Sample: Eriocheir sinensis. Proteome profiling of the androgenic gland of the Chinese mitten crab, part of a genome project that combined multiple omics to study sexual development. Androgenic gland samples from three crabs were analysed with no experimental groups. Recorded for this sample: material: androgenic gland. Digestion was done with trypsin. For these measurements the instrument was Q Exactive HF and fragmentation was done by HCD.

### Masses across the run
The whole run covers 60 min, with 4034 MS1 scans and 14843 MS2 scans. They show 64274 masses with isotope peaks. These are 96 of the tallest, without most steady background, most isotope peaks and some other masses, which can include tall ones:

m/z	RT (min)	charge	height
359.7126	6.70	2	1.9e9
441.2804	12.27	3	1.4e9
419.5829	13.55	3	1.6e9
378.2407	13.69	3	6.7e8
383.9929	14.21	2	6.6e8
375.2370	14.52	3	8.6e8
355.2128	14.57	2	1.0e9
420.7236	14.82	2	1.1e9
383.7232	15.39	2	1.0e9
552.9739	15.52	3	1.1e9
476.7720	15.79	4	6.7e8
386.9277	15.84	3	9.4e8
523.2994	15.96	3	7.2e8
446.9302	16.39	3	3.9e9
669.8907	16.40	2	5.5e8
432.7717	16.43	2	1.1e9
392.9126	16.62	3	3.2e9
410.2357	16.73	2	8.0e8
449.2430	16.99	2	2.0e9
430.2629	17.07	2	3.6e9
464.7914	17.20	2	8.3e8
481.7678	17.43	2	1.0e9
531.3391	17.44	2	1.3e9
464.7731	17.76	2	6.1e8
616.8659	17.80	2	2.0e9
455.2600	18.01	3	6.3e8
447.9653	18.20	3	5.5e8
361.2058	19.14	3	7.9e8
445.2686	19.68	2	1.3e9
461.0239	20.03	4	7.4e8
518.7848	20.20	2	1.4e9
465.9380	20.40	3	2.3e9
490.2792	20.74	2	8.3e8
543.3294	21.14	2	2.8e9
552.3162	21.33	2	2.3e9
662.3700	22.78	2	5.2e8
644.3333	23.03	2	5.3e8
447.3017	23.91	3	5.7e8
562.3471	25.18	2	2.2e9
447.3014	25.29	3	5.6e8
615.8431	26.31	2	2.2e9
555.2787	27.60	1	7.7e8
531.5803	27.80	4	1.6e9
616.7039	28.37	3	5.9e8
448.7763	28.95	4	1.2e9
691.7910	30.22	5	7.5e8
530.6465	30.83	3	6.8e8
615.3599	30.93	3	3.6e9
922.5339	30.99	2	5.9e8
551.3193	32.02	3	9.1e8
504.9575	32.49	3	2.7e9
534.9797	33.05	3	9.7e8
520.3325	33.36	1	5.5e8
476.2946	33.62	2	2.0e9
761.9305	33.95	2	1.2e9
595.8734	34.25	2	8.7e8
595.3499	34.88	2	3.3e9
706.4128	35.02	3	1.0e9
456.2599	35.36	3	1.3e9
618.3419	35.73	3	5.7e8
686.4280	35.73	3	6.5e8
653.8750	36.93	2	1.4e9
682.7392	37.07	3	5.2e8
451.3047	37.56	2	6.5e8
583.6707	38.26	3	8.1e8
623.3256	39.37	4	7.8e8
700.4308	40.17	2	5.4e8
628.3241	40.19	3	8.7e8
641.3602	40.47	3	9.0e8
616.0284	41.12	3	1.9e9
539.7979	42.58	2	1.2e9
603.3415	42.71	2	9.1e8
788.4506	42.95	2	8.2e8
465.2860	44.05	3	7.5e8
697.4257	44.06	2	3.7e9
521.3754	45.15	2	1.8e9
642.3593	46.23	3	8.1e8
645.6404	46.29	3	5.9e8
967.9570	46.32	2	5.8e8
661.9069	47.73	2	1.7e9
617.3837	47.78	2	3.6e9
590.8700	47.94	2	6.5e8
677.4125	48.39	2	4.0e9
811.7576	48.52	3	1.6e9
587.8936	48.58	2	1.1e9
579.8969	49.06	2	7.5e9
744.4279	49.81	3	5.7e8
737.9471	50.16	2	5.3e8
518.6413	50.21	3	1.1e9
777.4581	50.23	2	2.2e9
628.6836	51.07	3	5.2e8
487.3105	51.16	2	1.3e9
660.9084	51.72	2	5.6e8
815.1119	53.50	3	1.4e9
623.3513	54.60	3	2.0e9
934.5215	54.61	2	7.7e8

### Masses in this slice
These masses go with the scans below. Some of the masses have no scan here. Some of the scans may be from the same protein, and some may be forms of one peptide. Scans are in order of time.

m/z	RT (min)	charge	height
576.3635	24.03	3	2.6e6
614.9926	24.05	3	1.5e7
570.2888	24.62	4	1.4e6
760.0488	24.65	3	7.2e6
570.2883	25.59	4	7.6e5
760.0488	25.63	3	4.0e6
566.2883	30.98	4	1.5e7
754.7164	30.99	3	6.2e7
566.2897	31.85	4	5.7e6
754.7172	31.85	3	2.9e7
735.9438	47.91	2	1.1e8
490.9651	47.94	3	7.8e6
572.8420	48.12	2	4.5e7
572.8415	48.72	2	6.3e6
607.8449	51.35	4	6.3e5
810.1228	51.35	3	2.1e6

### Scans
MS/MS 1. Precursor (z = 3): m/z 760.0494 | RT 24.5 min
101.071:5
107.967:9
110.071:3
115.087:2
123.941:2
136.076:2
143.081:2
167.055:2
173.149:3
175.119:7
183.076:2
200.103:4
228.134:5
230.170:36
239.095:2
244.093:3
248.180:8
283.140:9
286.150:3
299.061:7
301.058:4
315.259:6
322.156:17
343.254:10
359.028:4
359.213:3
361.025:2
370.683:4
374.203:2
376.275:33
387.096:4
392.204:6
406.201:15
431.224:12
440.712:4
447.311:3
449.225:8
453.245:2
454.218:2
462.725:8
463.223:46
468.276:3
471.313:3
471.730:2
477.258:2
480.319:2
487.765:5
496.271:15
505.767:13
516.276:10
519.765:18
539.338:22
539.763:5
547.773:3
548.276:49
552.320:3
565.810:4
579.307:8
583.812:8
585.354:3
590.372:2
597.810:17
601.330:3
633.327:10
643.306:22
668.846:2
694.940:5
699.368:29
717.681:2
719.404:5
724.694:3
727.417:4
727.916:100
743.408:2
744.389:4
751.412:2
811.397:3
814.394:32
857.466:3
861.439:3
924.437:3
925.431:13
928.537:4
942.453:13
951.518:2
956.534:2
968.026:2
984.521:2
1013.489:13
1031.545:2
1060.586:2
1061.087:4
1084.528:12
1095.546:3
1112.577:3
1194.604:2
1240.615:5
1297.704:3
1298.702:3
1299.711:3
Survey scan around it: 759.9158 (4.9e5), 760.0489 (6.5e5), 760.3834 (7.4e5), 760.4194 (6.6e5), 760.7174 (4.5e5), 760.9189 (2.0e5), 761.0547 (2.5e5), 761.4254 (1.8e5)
Peaks accounted for: 376.275 [y1 +K(+229.16)], 539.338 [y2 +Y], 699.368 [y3 +C(+57.02)], 814.394 [y4 +N(+0.98)], 942.453 [y5 +Q], 471.730 [y5²⁺], 1013.489 [y6 +A], 1084.528 [y7 +A], 1240.615 [y9 +GV], 359.213 [b1 +(+229.16)-E], 496.271 [b2 +H], 643.306 [b3 +M(+15.99)], 322.156 [b3²⁺], 370.683 [b4²⁺ +P], 811.397 [b5 +A], 406.201 [b5²⁺], 925.431 [b6 +N], 463.223 [b6²⁺], 519.765 [b7²⁺ +I], 1095.546 [b8 +G], 548.276 [b8²⁺], 1194.604 [b9 +V], 597.810 [b9²⁺], 633.327 [b10²⁺ +A], 668.846 [b11²⁺ +A], 579.307 [b3-CH4SO], 861.439 [b6-CH4SO], 454.218 [b6-H2O²⁺], 1031.545 [b8-CH4SO], 539.763 [b8-NH3²⁺], 468.276 [a2], 115.087 [internal AA-CO], 143.081 [internal AA], 200.103 [internal AQ], 228.134 [internal NI], 244.093 [internal QN(+0.98)], 283.140 [internal PAN], 453.245 [internal PANIG], 101.071 [imm Q], 110.071 [imm H], 136.076 [imm Y], 230.170 [tag ion]
Best candidate: (+229.16)-EHM(+15.99)PANIGVAAQN(+0.98)C(+57.02)YK(+229.16)
Match confidence: confident
Other candidates: -
From: Triosephosphate isomerase (E2IQA7, Eriocheir sinensis)

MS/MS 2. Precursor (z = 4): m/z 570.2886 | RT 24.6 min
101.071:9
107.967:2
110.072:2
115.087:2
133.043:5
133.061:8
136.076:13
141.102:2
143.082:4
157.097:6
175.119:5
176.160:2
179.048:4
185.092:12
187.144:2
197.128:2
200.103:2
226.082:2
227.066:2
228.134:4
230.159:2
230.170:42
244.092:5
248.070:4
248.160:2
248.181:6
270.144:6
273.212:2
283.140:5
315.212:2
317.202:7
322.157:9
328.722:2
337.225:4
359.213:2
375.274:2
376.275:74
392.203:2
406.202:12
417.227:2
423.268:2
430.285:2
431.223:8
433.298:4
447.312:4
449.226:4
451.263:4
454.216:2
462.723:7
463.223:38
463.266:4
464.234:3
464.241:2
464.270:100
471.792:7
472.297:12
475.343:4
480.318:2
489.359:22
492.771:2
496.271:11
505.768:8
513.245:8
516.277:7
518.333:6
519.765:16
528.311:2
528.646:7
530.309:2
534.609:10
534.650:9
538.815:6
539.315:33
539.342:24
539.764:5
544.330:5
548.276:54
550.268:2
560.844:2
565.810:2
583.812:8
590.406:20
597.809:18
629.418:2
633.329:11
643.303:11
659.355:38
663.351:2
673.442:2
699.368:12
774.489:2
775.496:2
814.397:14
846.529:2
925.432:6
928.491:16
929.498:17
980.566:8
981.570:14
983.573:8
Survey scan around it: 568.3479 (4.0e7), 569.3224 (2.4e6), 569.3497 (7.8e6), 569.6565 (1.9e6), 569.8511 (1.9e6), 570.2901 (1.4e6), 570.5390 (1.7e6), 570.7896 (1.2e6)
Same neutral mass as scan 1, in a different charge state and at about the same time. The peaks in common include that scan's b7²⁺, b8²⁺, b9²⁺, b10²⁺, y1, y2, y3 and y4.
Peaks accounted for: 376.275 [y1 +K(+229.16)], 539.342 [y2 +Y], 699.368 [y3 +C(+57.02)], 814.397 [y4 +N(+0.98)], 359.213 [b1 +(+229.16)-E], 496.271 [b2 +H], 643.303 [b3 +M(+15.99)], 322.157 [b3²⁺], 406.202 [b5²⁺ +PA], 925.432 [b6 +N], 463.223 [b6²⁺], 519.765 [b7²⁺ +I], 548.276 [b8²⁺ +G], 597.809 [b9²⁺ +V], 633.329 [b10²⁺ +A], 454.216 [b6-H2O²⁺], 539.764 [b8-NH3²⁺], 228.134 [internal GVA], 283.140 [internal PAN], 101.071 [imm Q], 110.072 [imm H], 133.043 [imm C(cam)], 136.076 [imm Y], 230.170 [tag ion]
Best candidate: (+229.16)-EHM(+15.99)PANIGVAAQN(+0.98)C(+57.02)YK(+229.16)
Match confidence: probable
Other candidates: -
From: Triosephosphate isomerase (E2IQA7, Eriocheir sinensis)

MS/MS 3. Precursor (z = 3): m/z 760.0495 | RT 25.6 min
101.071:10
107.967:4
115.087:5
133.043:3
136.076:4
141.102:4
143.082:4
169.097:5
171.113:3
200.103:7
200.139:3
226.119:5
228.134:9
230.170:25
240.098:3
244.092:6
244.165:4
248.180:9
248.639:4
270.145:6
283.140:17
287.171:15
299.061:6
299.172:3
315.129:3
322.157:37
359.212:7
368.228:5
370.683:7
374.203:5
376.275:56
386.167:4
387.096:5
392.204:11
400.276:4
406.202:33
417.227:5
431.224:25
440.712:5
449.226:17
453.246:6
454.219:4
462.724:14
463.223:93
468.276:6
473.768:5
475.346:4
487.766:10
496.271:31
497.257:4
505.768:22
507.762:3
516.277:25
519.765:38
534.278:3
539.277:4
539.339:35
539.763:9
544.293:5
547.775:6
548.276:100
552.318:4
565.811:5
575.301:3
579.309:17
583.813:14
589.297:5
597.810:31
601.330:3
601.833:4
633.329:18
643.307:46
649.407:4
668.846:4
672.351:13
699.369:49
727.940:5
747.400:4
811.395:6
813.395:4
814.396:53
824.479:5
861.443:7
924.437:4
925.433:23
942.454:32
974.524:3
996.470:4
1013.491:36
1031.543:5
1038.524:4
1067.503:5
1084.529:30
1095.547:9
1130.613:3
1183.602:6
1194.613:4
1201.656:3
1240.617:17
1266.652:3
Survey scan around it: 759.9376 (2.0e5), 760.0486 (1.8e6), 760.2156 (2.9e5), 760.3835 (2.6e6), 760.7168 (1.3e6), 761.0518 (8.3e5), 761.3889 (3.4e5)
Same precursor as scan 1. The peaks in common include that scan's y1, y2, y3, y4, y5, y6, y7 and y9.
Peaks accounted for: 376.275 [y1 +K(+229.16)], 539.339 [y2 +Y], 699.369 [y3 +C(+57.02)], 814.396 [y4 +N(+0.98)], 942.454 [y5 +Q], 1013.491 [y6 +A], 1084.529 [y7 +A], 1183.602 [y8 +V], 1240.617 [y9 +G], 359.212 [b1 +(+229.16)-E], 496.271 [b2 +H], 248.639 [b2²⁺], 643.307 [b3 +M(+15.99)], 322.157 [b3²⁺], 370.683 [b4²⁺ +P], 811.395 [b5 +A], 406.202 [b5²⁺], 925.433 [b6 +N], 463.223 [b6²⁺], 1038.524 [b7 +I], 519.765 [b7²⁺], 1095.547 [b8 +G], 548.276 [b8²⁺], 1194.613 [b9 +V], 597.810 [b9²⁺], 633.329 [b10²⁺ +A], 668.846 [b11²⁺ +A], 996.470 [y6-NH3], 1067.503 [y7-NH3], 579.309 [b3-CH4SO], 747.400 [b5-CH4SO], 861.443 [b6-CH4SO], 454.219 [b6-H2O²⁺], 974.524 [b7-CH4SO], 1031.543 [b8-CH4SO], 539.763 [b8-NH3²⁺], 1130.613 [b9-CH4SO], 589.297 [b9-NH3²⁺], 1201.656 [b10-CH4SO], 468.276 [a2], 115.087 [internal AA-CO], 141.102 [internal PA-CO], 143.082 [internal AA], 169.097 [internal PA], 171.113 [internal IG], 200.103 [internal AQ], 200.139 [internal NI-CO], 228.134 [internal NI], 244.092 [internal QN(+0.98)], 283.140 [internal PAN], 299.172 [internal ANI], 315.129 [internal AQN(+0.98)], 386.167 [internal AAQN(+0.98)], 453.246 [internal PANIG], 552.318 [internal PANIGV], 101.071 [imm Q], 133.043 [imm C(cam)], 136.076 [imm Y], 230.170 [tag ion]
Best candidate: (+229.16)-EHM(+15.99)PANIGVAAQN(+0.98)C(+57.02)YK(+229.16)
Match confidence: confident
Other candidates: -
From: Triosephosphate isomerase (E2IQA7, Eriocheir sinensis)

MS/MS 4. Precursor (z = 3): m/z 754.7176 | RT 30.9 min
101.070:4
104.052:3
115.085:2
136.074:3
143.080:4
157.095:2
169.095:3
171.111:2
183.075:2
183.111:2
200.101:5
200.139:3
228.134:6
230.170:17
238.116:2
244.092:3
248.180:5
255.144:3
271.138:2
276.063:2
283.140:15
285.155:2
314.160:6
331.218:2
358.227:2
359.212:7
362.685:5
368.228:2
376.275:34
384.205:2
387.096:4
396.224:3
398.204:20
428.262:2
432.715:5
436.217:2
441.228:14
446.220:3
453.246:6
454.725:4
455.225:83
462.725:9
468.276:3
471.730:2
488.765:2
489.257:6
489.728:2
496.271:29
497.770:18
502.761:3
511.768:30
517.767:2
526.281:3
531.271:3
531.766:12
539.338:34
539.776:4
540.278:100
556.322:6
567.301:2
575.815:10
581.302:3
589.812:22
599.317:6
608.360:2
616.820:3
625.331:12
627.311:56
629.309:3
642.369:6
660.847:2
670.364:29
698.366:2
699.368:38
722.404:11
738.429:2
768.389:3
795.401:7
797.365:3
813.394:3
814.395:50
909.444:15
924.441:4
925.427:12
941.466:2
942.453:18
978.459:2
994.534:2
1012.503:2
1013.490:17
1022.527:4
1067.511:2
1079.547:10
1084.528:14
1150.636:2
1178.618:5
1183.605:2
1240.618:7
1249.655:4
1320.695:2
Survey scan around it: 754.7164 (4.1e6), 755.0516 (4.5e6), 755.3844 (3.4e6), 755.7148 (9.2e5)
Compared with scan 2, this peptide measures about 15.99 Da lighter. Shared peaks include scan 2's b1, b2, y1, y2, y3 and y4. Moved by the same mass, divided by the ion's charge: scan 2's b3 to 627.311, b3²⁺ to 314.160, b5²⁺ to 398.204, b6 to 909.444, b6²⁺ to 455.225.
Peaks accounted for: 376.275 [y1 +K(+229.16)], 539.338 [y2 +Y], 699.368 [y3 +C(+57.02)], 814.395 [y4 +N(+0.98)], 942.453 [y5 +Q], 471.730 [y5²⁺], 1013.490 [y6 +A], 1084.528 [y7 +A], 1183.605 [y8 +V], 1240.618 [y9 +G], 359.212 [b1 +(+229.16)-E], 496.271 [b2 +H], 627.311 [b3 +M], 314.160 [b3²⁺], 362.685 [b4²⁺ +P], 795.401 [b5 +A], 398.204 [b5²⁺], 909.444 [b6 +N], 455.225 [b6²⁺], 1022.527 [b7 +I], 511.768 [b7²⁺], 1079.547 [b8 +G], 540.278 [b8²⁺], 1178.618 [b9 +V], 589.812 [b9²⁺], 1249.655 [b10 +A], 625.331 [b10²⁺], 1320.695 [b11 +A], 660.847 [b11²⁺], 797.365 [y4-NH3], 925.427 [y5-NH3], 446.220 [b6-H2O²⁺], 502.761 [b7-H2O²⁺], 531.271 [b8-H2O²⁺], 531.766 [b8-NH3²⁺], 581.302 [b9-NH3²⁺], 616.820 [b10-NH3²⁺], 331.218 [a1], 468.276 [a2], 599.317 [a3], 994.534 [a7], 115.085 [internal AA-CO], 143.080 [internal AA], 157.095 [internal GV], 169.095 [internal PA], 171.111 [internal IG], 200.101 [internal AQ], 200.139 [internal NI-CO], 228.134 [internal NI], 244.092 [internal QN(+0.98)], 271.138 [internal AAQ], 276.063 [internal N(+0.98)C(+57.02)], 283.140 [internal PAN], 285.155 [internal NIG], 396.224 [internal PANI], 453.246 [internal PANIG], 101.070 [imm Q], 104.052 [imm M], 136.074 [imm Y], 230.170 [tag ion]
Best candidate: (+229.16)-EHMPANIGVAAQN(+0.98)C(+57.02)YK(+229.16)
Match confidence: confident
Other candidates: -
From: Triosephosphate isomerase (E2IQA7, Eriocheir sinensis)

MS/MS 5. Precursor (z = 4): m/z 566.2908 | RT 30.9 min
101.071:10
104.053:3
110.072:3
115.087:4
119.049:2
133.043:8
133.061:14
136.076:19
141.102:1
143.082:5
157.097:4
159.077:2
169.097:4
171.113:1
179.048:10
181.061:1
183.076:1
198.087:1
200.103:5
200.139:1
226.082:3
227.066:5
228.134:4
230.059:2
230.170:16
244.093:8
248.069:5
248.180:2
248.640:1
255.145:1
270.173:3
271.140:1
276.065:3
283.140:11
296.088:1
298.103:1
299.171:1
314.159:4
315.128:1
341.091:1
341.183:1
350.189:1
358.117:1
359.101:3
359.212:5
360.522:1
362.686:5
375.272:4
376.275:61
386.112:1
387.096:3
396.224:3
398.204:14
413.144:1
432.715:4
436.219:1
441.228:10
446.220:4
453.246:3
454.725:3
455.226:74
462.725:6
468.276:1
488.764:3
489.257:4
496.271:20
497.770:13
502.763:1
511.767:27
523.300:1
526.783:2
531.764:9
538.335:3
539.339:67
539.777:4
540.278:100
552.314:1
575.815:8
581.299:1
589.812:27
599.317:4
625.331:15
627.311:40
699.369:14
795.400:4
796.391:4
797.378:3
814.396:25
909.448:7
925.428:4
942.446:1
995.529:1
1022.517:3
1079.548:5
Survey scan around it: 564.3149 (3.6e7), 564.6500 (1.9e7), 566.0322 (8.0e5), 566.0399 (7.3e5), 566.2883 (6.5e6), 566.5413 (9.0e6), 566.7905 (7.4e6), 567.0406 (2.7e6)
Same neutral mass as scan 4, in a different charge state and at about the same time. Shared peaks include scan 4's b8²⁺, b9²⁺, b10²⁺, y1, y2, y3, y4 and y5.
Peaks accounted for: 376.275 [y1 +K(+229.16)], 539.339 [y2 +Y], 270.173 [y2²⁺], 699.369 [y3 +C(+57.02)], 350.189 [y3²⁺], 814.396 [y4 +N(+0.98)], 942.446 [y5 +Q], 359.212 [b1 +(+229.16)-E], 496.271 [b2 +H], 248.640 [b2²⁺], 627.311 [b3 +M], 314.159 [b3²⁺], 362.686 [b4²⁺ +P], 795.400 [b5 +A], 398.204 [b5²⁺], 909.448 [b6 +N], 455.226 [b6²⁺], 511.767 [b7²⁺ +I], 1079.548 [b8 +G], 540.278 [b8²⁺], 589.812 [b9²⁺ +V], 625.331 [b10²⁺ +A], 796.391 [y4-H2O], 925.428 [y5-NH3], 446.220 [b6-H2O²⁺], 502.763 [b7-H2O²⁺], 531.764 [b8-NH3²⁺], 581.299 [b9-NH3²⁺], 468.276 [a2], 599.317 [a3], 115.087 [internal AA-CO], 141.102 [internal PA-CO], 143.082 [internal AA], 157.097 [internal GV], 169.097 [internal PA], 171.113 [internal IG], 200.103 [internal AQ], 200.139 [internal NI-CO], 228.134 [internal NI], 244.093 [internal QN(+0.98)], 248.069 [internal N(+0.98)C(+57.02)-CO], 271.140 [internal AAQ], 276.065 [internal N(+0.98)C(+57.02)], 283.140 [internal PAN], 299.171 [internal ANI], 315.128 [internal AQN(+0.98)], 396.224 [internal PANI], 453.246 [internal PANIG], 552.314 [internal PANIGV], 101.071 [imm Q], 104.053 [imm M], 110.072 [imm H], 133.043 [imm C(cam)], 136.076 [imm Y], 230.170 [tag ion]
Best candidate: (+229.16)-EHMPANIGVAAQN(+0.98)C(+57.02)YK(+229.16)
Match confidence: confident
Other candidates: -
From: Triosephosphate isomerase (E2IQA7, Eriocheir sinensis)

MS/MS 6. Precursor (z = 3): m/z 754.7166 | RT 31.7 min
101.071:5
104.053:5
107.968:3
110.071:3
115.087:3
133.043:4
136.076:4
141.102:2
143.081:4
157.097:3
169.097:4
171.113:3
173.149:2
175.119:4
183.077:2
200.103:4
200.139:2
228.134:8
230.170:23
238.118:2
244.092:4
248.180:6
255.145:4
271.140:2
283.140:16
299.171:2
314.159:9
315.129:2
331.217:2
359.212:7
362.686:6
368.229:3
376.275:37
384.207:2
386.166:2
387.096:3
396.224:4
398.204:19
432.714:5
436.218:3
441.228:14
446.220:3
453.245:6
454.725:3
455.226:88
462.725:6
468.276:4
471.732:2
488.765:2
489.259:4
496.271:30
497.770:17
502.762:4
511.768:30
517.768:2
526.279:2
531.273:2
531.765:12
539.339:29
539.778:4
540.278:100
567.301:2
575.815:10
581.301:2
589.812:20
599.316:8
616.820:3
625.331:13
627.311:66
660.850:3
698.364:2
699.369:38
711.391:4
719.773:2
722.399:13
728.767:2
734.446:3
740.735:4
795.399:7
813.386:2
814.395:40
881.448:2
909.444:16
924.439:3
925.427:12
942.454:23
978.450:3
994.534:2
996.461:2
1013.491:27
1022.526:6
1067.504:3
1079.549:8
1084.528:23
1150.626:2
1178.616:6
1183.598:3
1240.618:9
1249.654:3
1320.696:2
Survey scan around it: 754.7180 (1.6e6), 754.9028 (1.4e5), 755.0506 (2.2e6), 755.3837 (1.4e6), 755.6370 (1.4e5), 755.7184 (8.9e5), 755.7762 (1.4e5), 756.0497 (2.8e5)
Same precursor as scan 4. The peaks in common include scan 4's y3, y4, y5, y5²⁺, y6, y7, y8 and y9.
Peaks accounted for: 376.275 [y1 +K(+229.16)], 539.339 [y2 +Y], 699.369 [y3 +C(+57.02)], 814.395 [y4 +N(+0.98)], 942.454 [y5 +Q], 471.732 [y5²⁺], 1013.491 [y6 +A], 1084.528 [y7 +A], 1183.598 [y8 +V], 1240.618 [y9 +G], 359.212 [b1 +(+229.16)-E], 496.271 [b2 +H], 627.311 [b3 +M], 314.159 [b3²⁺], 362.686 [b4²⁺ +P], 795.399 [b5 +A], 398.204 [b5²⁺], 909.444 [b6 +N], 455.226 [b6²⁺], 1022.526 [b7 +I], 511.768 [b7²⁺], 1079.549 [b8 +G], 540.278 [b8²⁺], 1178.616 [b9 +V], 589.812 [b9²⁺], 1249.654 [b10 +A], 625.331 [b10²⁺], 1320.696 [b11 +A], 660.850 [b11²⁺], 925.427 [y5-NH3], 996.461 [y6-NH3], 1067.504 [y7-NH3], 446.220 [b6-H2O²⁺], 502.762 [b7-H2O²⁺], 531.273 [b8-H2O²⁺], 531.765 [b8-NH3²⁺], 581.301 [b9-NH3²⁺], 616.820 [b10-NH3²⁺], 331.217 [a1], 468.276 [a2], 599.316 [a3], 881.448 [a6], 994.534 [a7], 1150.626 [a9], 115.087 [internal AA-CO], 141.102 [internal PA-CO], 143.081 [internal AA], 157.097 [internal GV], 169.097 [internal PA], 171.113 [internal IG], 200.103 [internal AQ], 200.139 [internal NI-CO], 228.134 [internal NI], 244.092 [internal QN(+0.98)], 271.140 [internal AAQ], 283.140 [internal PAN], 299.171 [internal ANI], 315.129 [internal AQN(+0.98)], 386.166 [internal AAQN(+0.98)], 396.224 [internal PANI], 453.245 [internal PANIG], 101.071 [imm Q], 104.053 [imm M], 110.071 [imm H], 133.043 [imm C(cam)], 136.076 [imm Y], 230.170 [tag ion]
Best candidate: (+229.16)-EHMPANIGVAAQN(+0.98)C(+57.02)YK(+229.16)
Match confidence: confident
Other candidates: -
From: Triosephosphate isomerase (E2IQA7, Eriocheir sinensis)

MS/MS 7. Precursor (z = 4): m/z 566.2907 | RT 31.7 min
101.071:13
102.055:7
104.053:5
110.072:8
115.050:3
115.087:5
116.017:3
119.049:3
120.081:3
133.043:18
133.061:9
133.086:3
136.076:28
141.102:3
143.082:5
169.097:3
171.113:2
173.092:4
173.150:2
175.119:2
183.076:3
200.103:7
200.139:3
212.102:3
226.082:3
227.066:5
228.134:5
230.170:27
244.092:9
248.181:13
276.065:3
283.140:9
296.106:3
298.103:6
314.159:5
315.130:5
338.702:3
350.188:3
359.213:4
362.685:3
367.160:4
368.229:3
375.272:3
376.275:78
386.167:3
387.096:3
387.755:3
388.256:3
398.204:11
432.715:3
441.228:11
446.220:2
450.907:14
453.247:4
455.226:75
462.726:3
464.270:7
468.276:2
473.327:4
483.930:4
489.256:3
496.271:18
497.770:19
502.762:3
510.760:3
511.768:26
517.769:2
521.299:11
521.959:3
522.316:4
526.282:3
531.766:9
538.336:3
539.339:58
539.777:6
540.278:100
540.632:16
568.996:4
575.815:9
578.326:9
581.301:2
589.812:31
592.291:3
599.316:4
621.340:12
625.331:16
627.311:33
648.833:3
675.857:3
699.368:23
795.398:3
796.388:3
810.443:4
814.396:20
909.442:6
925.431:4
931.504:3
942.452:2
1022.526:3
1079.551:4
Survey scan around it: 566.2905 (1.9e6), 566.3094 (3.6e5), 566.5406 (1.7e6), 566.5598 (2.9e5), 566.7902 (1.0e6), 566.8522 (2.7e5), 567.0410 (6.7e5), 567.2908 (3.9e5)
The same precursor as scan 5. Shared peaks include that scan's b9²⁺, b10²⁺, y1, y2, y3, y3²⁺, y4 and y5.
Peaks accounted for: 376.275 [y1 +K(+229.16)], 539.339 [y2 +Y], 699.368 [y3 +C(+57.02)], 350.188 [y3²⁺], 814.396 [y4 +N(+0.98)], 942.452 [y5 +Q], 359.213 [b1 +(+229.16)-E], 496.271 [b2 +H], 627.311 [b3 +M], 314.159 [b3²⁺], 362.685 [b4²⁺ +P], 795.398 [b5 +A], 398.204 [b5²⁺], 909.442 [b6 +N], 455.226 [b6²⁺], 1022.526 [b7 +I], 511.768 [b7²⁺], 1079.551 [b8 +G], 540.278 [b8²⁺], 589.812 [b9²⁺ +V], 625.331 [b10²⁺ +A], 522.316 [y2-NH3], 796.388 [y4-H2O], 925.431 [y5-NH3], 446.220 [b6-H2O²⁺], 502.762 [b7-H2O²⁺], 531.766 [b8-NH3²⁺], 581.301 [b9-NH3²⁺], 468.276 [a2], 599.316 [a3], 115.087 [internal AA-CO], 141.102 [internal PA-CO], 143.082 [internal AA], 169.097 [internal PA], 171.113 [internal IG], 200.103 [internal AQ], 200.139 [internal NI-CO], 228.134 [internal NI], 244.092 [internal QN(+0.98)], 276.065 [internal N(+0.98)C(+57.02)], 283.140 [internal PAN], 315.130 [internal AQN(+0.98)], 386.167 [internal AAQN(+0.98)], 453.247 [internal PANIG], 101.071 [imm Q], 102.055 [imm E], 104.053 [imm M], 110.072 [imm H], 133.043 [imm C(cam)], 136.076 [imm Y], 230.170 [tag ion]
Best candidate: (+229.16)-EHMPANIGVAAQN(+0.98)C(+57.02)YK(+229.16)
Match confidence: confident
Other candidates: -
From: Triosephosphate isomerase (E2IQA7, Eriocheir sinensis)

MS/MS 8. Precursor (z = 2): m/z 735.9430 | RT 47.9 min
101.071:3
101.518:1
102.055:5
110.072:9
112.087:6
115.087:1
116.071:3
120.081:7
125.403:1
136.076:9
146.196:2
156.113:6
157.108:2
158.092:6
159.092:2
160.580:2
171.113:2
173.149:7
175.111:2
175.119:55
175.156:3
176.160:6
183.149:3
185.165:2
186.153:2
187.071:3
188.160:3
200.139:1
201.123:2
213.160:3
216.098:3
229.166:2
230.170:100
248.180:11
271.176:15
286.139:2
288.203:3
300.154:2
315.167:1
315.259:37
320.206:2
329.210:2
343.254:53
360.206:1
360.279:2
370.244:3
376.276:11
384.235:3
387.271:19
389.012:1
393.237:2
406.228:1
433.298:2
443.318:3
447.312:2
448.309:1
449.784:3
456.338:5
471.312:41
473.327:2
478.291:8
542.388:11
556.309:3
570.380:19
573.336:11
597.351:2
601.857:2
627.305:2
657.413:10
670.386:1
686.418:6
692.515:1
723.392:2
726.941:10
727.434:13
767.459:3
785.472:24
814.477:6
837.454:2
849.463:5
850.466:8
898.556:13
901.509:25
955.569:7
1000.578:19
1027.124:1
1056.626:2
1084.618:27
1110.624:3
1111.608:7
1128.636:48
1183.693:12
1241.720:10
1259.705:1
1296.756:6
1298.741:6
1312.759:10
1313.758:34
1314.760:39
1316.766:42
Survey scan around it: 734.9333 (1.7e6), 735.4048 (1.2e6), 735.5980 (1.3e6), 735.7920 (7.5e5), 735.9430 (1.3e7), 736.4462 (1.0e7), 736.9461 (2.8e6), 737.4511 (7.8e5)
Peaks accounted for: 175.119 [y1 +R], 288.203 [y2 +L], 387.271 [y3 +V], 573.336 [y5 +GE], 686.418 [y6 +I], 814.477 [y7 +Q], 901.509 [y8 +S], 1000.578 [y9 +V], 1128.636 [y10 +Q], 343.254 [b1 +(+229.16)-I], 471.312 [b2 +Q], 570.380 [b3 +V], 657.413 [b4 +S], 785.472 [b5 +Q], 898.556 [b6 +I], 955.569 [b7 +G], 1084.618 [b8 +E], 1183.693 [b9 +V], 157.108 [y1-H2O], 158.092 [y1-NH3], 271.176 [y2-NH3], 370.244 [y3-NH3], 556.309 [y5-NH3], 1110.624 [y10-H2O], 1111.608 [y10-NH3], 767.459 [b5-H2O], 315.259 [a1], 443.318 [a2], 542.388 [a3], 1056.626 [a8], 726.941 [parent-H2O²⁺], 727.434 [parent-NH3²⁺], 171.113 [internal IG], 185.165 [internal VL-CO], 187.071 [internal GE], 213.160 [internal VL], 216.098 [internal SQ], 286.139 [internal GEV], 300.154 [internal IGE], 315.167 [internal QVS], 101.071 [imm Q], 102.055 [imm E], 112.087 [imm R-NH3], 230.170 [tag ion]
Best candidate: (+229.16)-IQVSQIGEVLR
Match confidence: confident
Other candidates: -
From: Myosin essential light chain (I6LKT3, Eriocheir sinensis)

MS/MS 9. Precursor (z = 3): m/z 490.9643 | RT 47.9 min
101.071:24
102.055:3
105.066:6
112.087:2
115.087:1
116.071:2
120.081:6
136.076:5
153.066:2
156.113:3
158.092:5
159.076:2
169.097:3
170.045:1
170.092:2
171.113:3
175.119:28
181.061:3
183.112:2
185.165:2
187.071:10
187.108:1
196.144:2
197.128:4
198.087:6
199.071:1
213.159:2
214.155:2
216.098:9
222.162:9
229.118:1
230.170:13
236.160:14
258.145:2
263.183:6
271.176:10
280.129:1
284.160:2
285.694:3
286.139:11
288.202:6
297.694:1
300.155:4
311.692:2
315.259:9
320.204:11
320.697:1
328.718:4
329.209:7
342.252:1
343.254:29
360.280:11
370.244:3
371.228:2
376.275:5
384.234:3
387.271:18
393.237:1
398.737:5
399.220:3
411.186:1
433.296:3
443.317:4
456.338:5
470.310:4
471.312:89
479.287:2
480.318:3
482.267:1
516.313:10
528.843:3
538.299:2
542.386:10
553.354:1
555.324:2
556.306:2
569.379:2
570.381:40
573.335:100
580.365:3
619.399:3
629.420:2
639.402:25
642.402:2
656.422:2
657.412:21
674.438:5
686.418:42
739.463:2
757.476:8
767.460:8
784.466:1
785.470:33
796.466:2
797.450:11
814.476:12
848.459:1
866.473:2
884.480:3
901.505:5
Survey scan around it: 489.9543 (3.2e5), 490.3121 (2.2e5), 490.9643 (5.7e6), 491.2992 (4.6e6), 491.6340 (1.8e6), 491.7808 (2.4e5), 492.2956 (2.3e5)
The same neutral mass as scan 8, at another charge and at about the same time. Shared peaks include that scan's b5, y1, y2, y3, y5, y6, y7 and y8.
Peaks accounted for: 175.119 [y1 +R], 288.202 [y2 +L], 387.271 [y3 +V], 516.313 [y4 +E], 573.335 [y5 +G], 686.418 [y6 +I], 814.476 [y7 +Q], 901.505 [y8 +S], 343.254 [b1 +(+229.16)-I], 471.312 [b2 +Q], 570.381 [b3 +V], 657.412 [b4 +S], 785.470 [b5 +Q], 158.092 [y1-NH3], 271.176 [y2-NH3], 370.244 [y3-NH3], 555.324 [y5-H2O], 556.306 [y5-NH3], 796.466 [y7-H2O], 797.450 [y7-NH3], 398.737 [y7-H2O²⁺], 884.480 [y8-NH3], 553.354 [b3-NH3], 639.402 [b4-H2O], 767.460 [b5-H2O], 315.259 [a1], 443.317 [a2], 542.386 [a3], 629.420 [a4], 757.476 [a5], 159.076 [internal GE-CO], 169.097 [internal VS-H2O], 171.113 [internal IG], 185.165 [internal VL-CO], 187.071 [internal GE], 187.108 [internal VS], 198.087 [internal SQ-H2O], 213.159 [internal VL], 216.098 [internal SQ], 229.118 [internal EV], 286.139 [internal GEV], 300.155 [internal IGE], 399.220 [internal IGEV], 101.071 [imm Q], 102.055 [imm E], 112.087 [imm R-NH3], 230.170 [tag ion]
Best candidate: (+229.16)-IQVSQIGEVLR
Match confidence: confident
Other candidates: -
From: Myosin essential light chain (I6LKT3, Eriocheir sinensis)

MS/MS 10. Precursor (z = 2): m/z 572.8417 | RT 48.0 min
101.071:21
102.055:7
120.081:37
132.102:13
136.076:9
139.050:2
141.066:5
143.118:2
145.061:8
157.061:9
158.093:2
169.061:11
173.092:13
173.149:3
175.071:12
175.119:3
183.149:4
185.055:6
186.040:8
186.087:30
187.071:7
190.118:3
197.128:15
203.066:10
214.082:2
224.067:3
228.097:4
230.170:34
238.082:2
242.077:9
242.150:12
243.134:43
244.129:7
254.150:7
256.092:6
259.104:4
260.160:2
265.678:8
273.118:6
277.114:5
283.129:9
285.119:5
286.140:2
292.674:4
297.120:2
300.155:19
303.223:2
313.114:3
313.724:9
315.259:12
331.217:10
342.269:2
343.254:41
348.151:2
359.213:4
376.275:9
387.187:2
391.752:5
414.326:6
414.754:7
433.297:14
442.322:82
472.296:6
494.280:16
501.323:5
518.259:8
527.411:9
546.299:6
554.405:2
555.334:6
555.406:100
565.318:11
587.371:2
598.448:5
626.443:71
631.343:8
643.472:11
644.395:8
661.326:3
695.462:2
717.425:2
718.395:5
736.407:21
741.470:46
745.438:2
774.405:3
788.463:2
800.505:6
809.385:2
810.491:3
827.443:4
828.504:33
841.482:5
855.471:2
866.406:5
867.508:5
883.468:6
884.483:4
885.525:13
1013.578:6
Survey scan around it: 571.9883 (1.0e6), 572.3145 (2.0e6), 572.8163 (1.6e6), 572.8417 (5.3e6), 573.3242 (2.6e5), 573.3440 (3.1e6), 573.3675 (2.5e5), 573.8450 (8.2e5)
Peaks accounted for: 132.102 [y1 +L], 260.160 [y2 +Q], 343.254 [b1 +(+229.16)-I], 442.322 [b2 +V], 555.406 [b3 +I], 626.443 [b4 +A], 741.470 [b5 +N(+0.98)], 828.504 [b6 +S], 885.525 [b7 +G], 1013.578 [b8 +Q], 242.150 [y2-H2O], 243.134 [y2-NH3], 300.155 [y3-NH3], 387.187 [y4-NH3], 810.491 [b6-H2O], 867.508 [b7-H2O], 315.259 [a1], 414.326 [a2], 527.411 [a3], 598.448 [a4], 800.505 [a6], 145.061 [internal SG], 158.093 [internal GQ-CO], 175.071 [internal N(+0.98)S-CO], 185.055 [internal N(+0.98)S-H2O], 186.087 [internal GQ], 187.071 [internal AN(+0.98)], 203.066 [internal N(+0.98)S], 273.118 [internal SGQ], 101.071 [imm Q], 230.170 [tag ion]
Best candidate: (+229.16)-IVIAN(+0.98)SGQL
Match confidence: confident
Other candidates: -
From: Peptidyl-prolyl cis-trans isomerase (F5ANJ0, Eriocheir sinensis)

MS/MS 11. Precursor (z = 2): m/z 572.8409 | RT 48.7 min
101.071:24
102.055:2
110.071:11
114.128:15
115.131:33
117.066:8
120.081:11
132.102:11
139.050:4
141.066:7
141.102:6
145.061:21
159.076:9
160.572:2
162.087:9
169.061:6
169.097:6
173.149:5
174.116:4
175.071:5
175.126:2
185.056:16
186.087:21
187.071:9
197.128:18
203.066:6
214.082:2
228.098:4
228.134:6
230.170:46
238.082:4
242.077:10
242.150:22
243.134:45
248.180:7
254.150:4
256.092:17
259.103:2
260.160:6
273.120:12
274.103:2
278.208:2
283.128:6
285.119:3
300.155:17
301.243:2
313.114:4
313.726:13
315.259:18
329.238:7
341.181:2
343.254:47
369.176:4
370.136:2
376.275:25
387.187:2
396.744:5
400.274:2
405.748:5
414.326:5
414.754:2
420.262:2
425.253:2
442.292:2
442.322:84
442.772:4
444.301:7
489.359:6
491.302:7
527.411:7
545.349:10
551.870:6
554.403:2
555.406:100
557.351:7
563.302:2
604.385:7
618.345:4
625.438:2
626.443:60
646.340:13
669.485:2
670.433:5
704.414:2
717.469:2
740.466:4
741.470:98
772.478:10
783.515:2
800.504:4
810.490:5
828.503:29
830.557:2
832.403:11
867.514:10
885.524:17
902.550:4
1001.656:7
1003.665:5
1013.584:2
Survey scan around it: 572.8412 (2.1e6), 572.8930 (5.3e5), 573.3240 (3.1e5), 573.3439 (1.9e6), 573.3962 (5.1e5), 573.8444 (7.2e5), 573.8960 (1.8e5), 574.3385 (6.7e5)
The same precursor as scan 10. Recurring here: scan 10's b3, b4, b5, b6, b7, b8, y1 and y2.
Peaks accounted for: 132.102 [y1 +L], 260.160 [y2 +Q], 343.254 [b1 +(+229.16)-I], 442.322 [b2 +V], 555.406 [b3 +I], 626.443 [b4 +A], 741.470 [b5 +N(+0.98)], 828.503 [b6 +S], 885.524 [b7 +G], 1013.584 [b8 +Q], 242.150 [y2-H2O], 243.134 [y2-NH3], 300.155 [y3-NH3], 387.187 [y4-NH3], 810.490 [b6-H2O], 867.514 [b7-H2O], 315.259 [a1], 414.326 [a2], 527.411 [a3], 800.504 [a6], 117.066 [internal SG-CO], 145.061 [internal SG], 159.076 [internal AN(+0.98)-CO], 175.071 [internal N(+0.98)S-CO], 185.056 [internal N(+0.98)S-H2O], 186.087 [internal GQ], 187.071 [internal AN(+0.98)], 203.066 [internal N(+0.98)S], 256.092 [internal AN(+0.98)S-H2O], 273.120 [internal SGQ], 274.103 [internal AN(+0.98)S], 101.071 [imm Q], 230.170 [tag ion]
Best candidate: (+229.16)-IVIAN(+0.98)SGQL
Match confidence: confident
Other candidates: -
From: Peptidyl-prolyl cis-trans isomerase (F5ANJ0, Eriocheir sinensis)

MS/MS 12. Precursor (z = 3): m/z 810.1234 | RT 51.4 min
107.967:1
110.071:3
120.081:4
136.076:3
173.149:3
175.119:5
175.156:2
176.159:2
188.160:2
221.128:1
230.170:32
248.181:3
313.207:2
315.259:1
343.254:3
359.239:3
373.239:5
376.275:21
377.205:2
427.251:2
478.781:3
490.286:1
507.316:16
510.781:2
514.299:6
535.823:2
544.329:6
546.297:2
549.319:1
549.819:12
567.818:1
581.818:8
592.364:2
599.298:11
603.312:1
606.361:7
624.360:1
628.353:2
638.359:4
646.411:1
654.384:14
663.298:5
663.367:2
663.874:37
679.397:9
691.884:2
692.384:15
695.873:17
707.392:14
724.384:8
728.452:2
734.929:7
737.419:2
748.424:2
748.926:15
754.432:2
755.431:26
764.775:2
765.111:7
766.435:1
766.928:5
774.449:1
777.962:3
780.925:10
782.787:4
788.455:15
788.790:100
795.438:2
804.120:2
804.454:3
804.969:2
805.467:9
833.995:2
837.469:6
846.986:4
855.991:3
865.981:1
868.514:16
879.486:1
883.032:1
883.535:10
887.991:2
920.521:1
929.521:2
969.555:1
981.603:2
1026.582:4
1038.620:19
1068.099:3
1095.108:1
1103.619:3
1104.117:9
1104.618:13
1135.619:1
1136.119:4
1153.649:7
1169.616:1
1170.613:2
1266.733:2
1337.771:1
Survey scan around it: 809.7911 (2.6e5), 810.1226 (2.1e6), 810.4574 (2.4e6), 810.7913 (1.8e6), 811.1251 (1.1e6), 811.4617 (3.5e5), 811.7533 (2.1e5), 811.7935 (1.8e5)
Peaks accounted for: 376.275 [y1 +K(+229.16)], 507.316 [y2 +M], 654.384 [y3 +F], 755.431 [y4 +T], 868.514 [y5 +I], 981.603 [y6 +I], 1038.620 [y7 +G], 1153.649 [y8 +D], 1266.733 [y9 +I], 1337.771 [y10 +A], 883.535 [y12²⁺ +K(+229.16)A], 969.555 [y14²⁺ +GD], 1026.582 [y15²⁺ +N], 377.205 [b1 +(+229.16)-M(+15.99)], 663.298 [b4 +NGD], 510.781 [b5²⁺ +K(+229.16)], 546.297 [b6²⁺ +A], 581.818 [b7²⁺ +A], 638.359 [b8²⁺ +I], 695.873 [b9²⁺ +D], 724.384 [b10²⁺ +G], 780.925 [b11²⁺ +I], 837.469 [b12²⁺ +I], 887.991 [b13²⁺ +T], 490.286 [y2-NH3], 737.419 [y4-H2O], 427.251 [b2-CH4SO], 599.298 [b4-CH4SO], 879.486 [b13-NH3²⁺], 788.790 [parent-CH4SO³⁺], 804.120 [parent-H2O³⁺], 804.454 [parent-NH3³⁺], 544.329 [internal DK(+229.16)A], 120.081 [imm F], 230.170 [tag ion]
Best candidate: (+229.16)-M(+15.99)NGDK(+229.16)AAIDGIITFMK(+229.16)
Match confidence: confident
Other candidates: -
From: Triosephosphate isomerase (E2IQA7, Eriocheir sinensis)

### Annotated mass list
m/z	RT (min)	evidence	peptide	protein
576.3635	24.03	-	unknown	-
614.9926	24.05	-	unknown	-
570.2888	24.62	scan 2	(+229.16)-EHM(+15.99)PANIGVAAQN(+0.98)C(+57.02)YK(+229.16)	Triosephosphate isomerase (E2IQA7)
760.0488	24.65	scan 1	(+229.16)-EHM(+15.99)PANIGVAAQN(+0.98)C(+57.02)YK(+229.16)	Triosephosphate isomerase (E2IQA7)
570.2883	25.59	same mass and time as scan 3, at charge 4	(+229.16)-EHM(+15.99)PANIGVAAQN(+0.98)C(+57.02)YK(+229.16)	Triosephosphate isomerase (E2IQA7)
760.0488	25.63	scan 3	(+229.16)-EHM(+15.99)PANIGVAAQN(+0.98)C(+57.02)YK(+229.16)	Triosephosphate isomerase (E2IQA7)
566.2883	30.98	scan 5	(+229.16)-EHMPANIGVAAQN(+0.98)C(+57.02)YK(+229.16)	Triosephosphate isomerase (E2IQA7)
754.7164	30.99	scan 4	(+229.16)-EHMPANIGVAAQN(+0.98)C(+57.02)YK(+229.16)	Triosephosphate isomerase (E2IQA7)
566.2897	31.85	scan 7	(+229.16)-EHMPANIGVAAQN(+0.98)C(+57.02)YK(+229.16)	Triosephosphate isomerase (E2IQA7)
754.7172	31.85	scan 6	(+229.16)-EHMPANIGVAAQN(+0.98)C(+57.02)YK(+229.16)	Triosephosphate isomerase (E2IQA7)
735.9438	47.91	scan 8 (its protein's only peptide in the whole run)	(+229.16)-IQVSQIGEVLR	Myosin essential light chain (I6LKT3) (rests on one peptide)
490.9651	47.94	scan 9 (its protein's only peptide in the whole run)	(+229.16)-IQVSQIGEVLR	Myosin essential light chain (I6LKT3) (rests on one peptide)
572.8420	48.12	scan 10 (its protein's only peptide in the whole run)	(+229.16)-IVIAN(+0.98)SGQL	Peptidyl-prolyl cis-trans isomerase (F5ANJ0) (rests on one peptide)
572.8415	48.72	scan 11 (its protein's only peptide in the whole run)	(+229.16)-IVIAN(+0.98)SGQL	Peptidyl-prolyl cis-trans isomerase (F5ANJ0) (rests on one peptide)
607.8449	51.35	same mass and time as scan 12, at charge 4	(+229.16)-M(+15.99)NGDK(+229.16)AAIDGIITFMK(+229.16)	Triosephosphate isomerase (E2IQA7)
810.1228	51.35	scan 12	(+229.16)-M(+15.99)NGDK(+229.16)AAIDGIITFMK(+229.16)	Triosephosphate isomerase (E2IQA7)

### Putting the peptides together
- Scans 1, 2, 3, 4, 5, 6, 7 and 12: 2 peptides of Triosephosphate isomerase (E2IQA7, Eriocheir sinensis). These scans cover residues 15-30 and 53-68 of its 248 residues.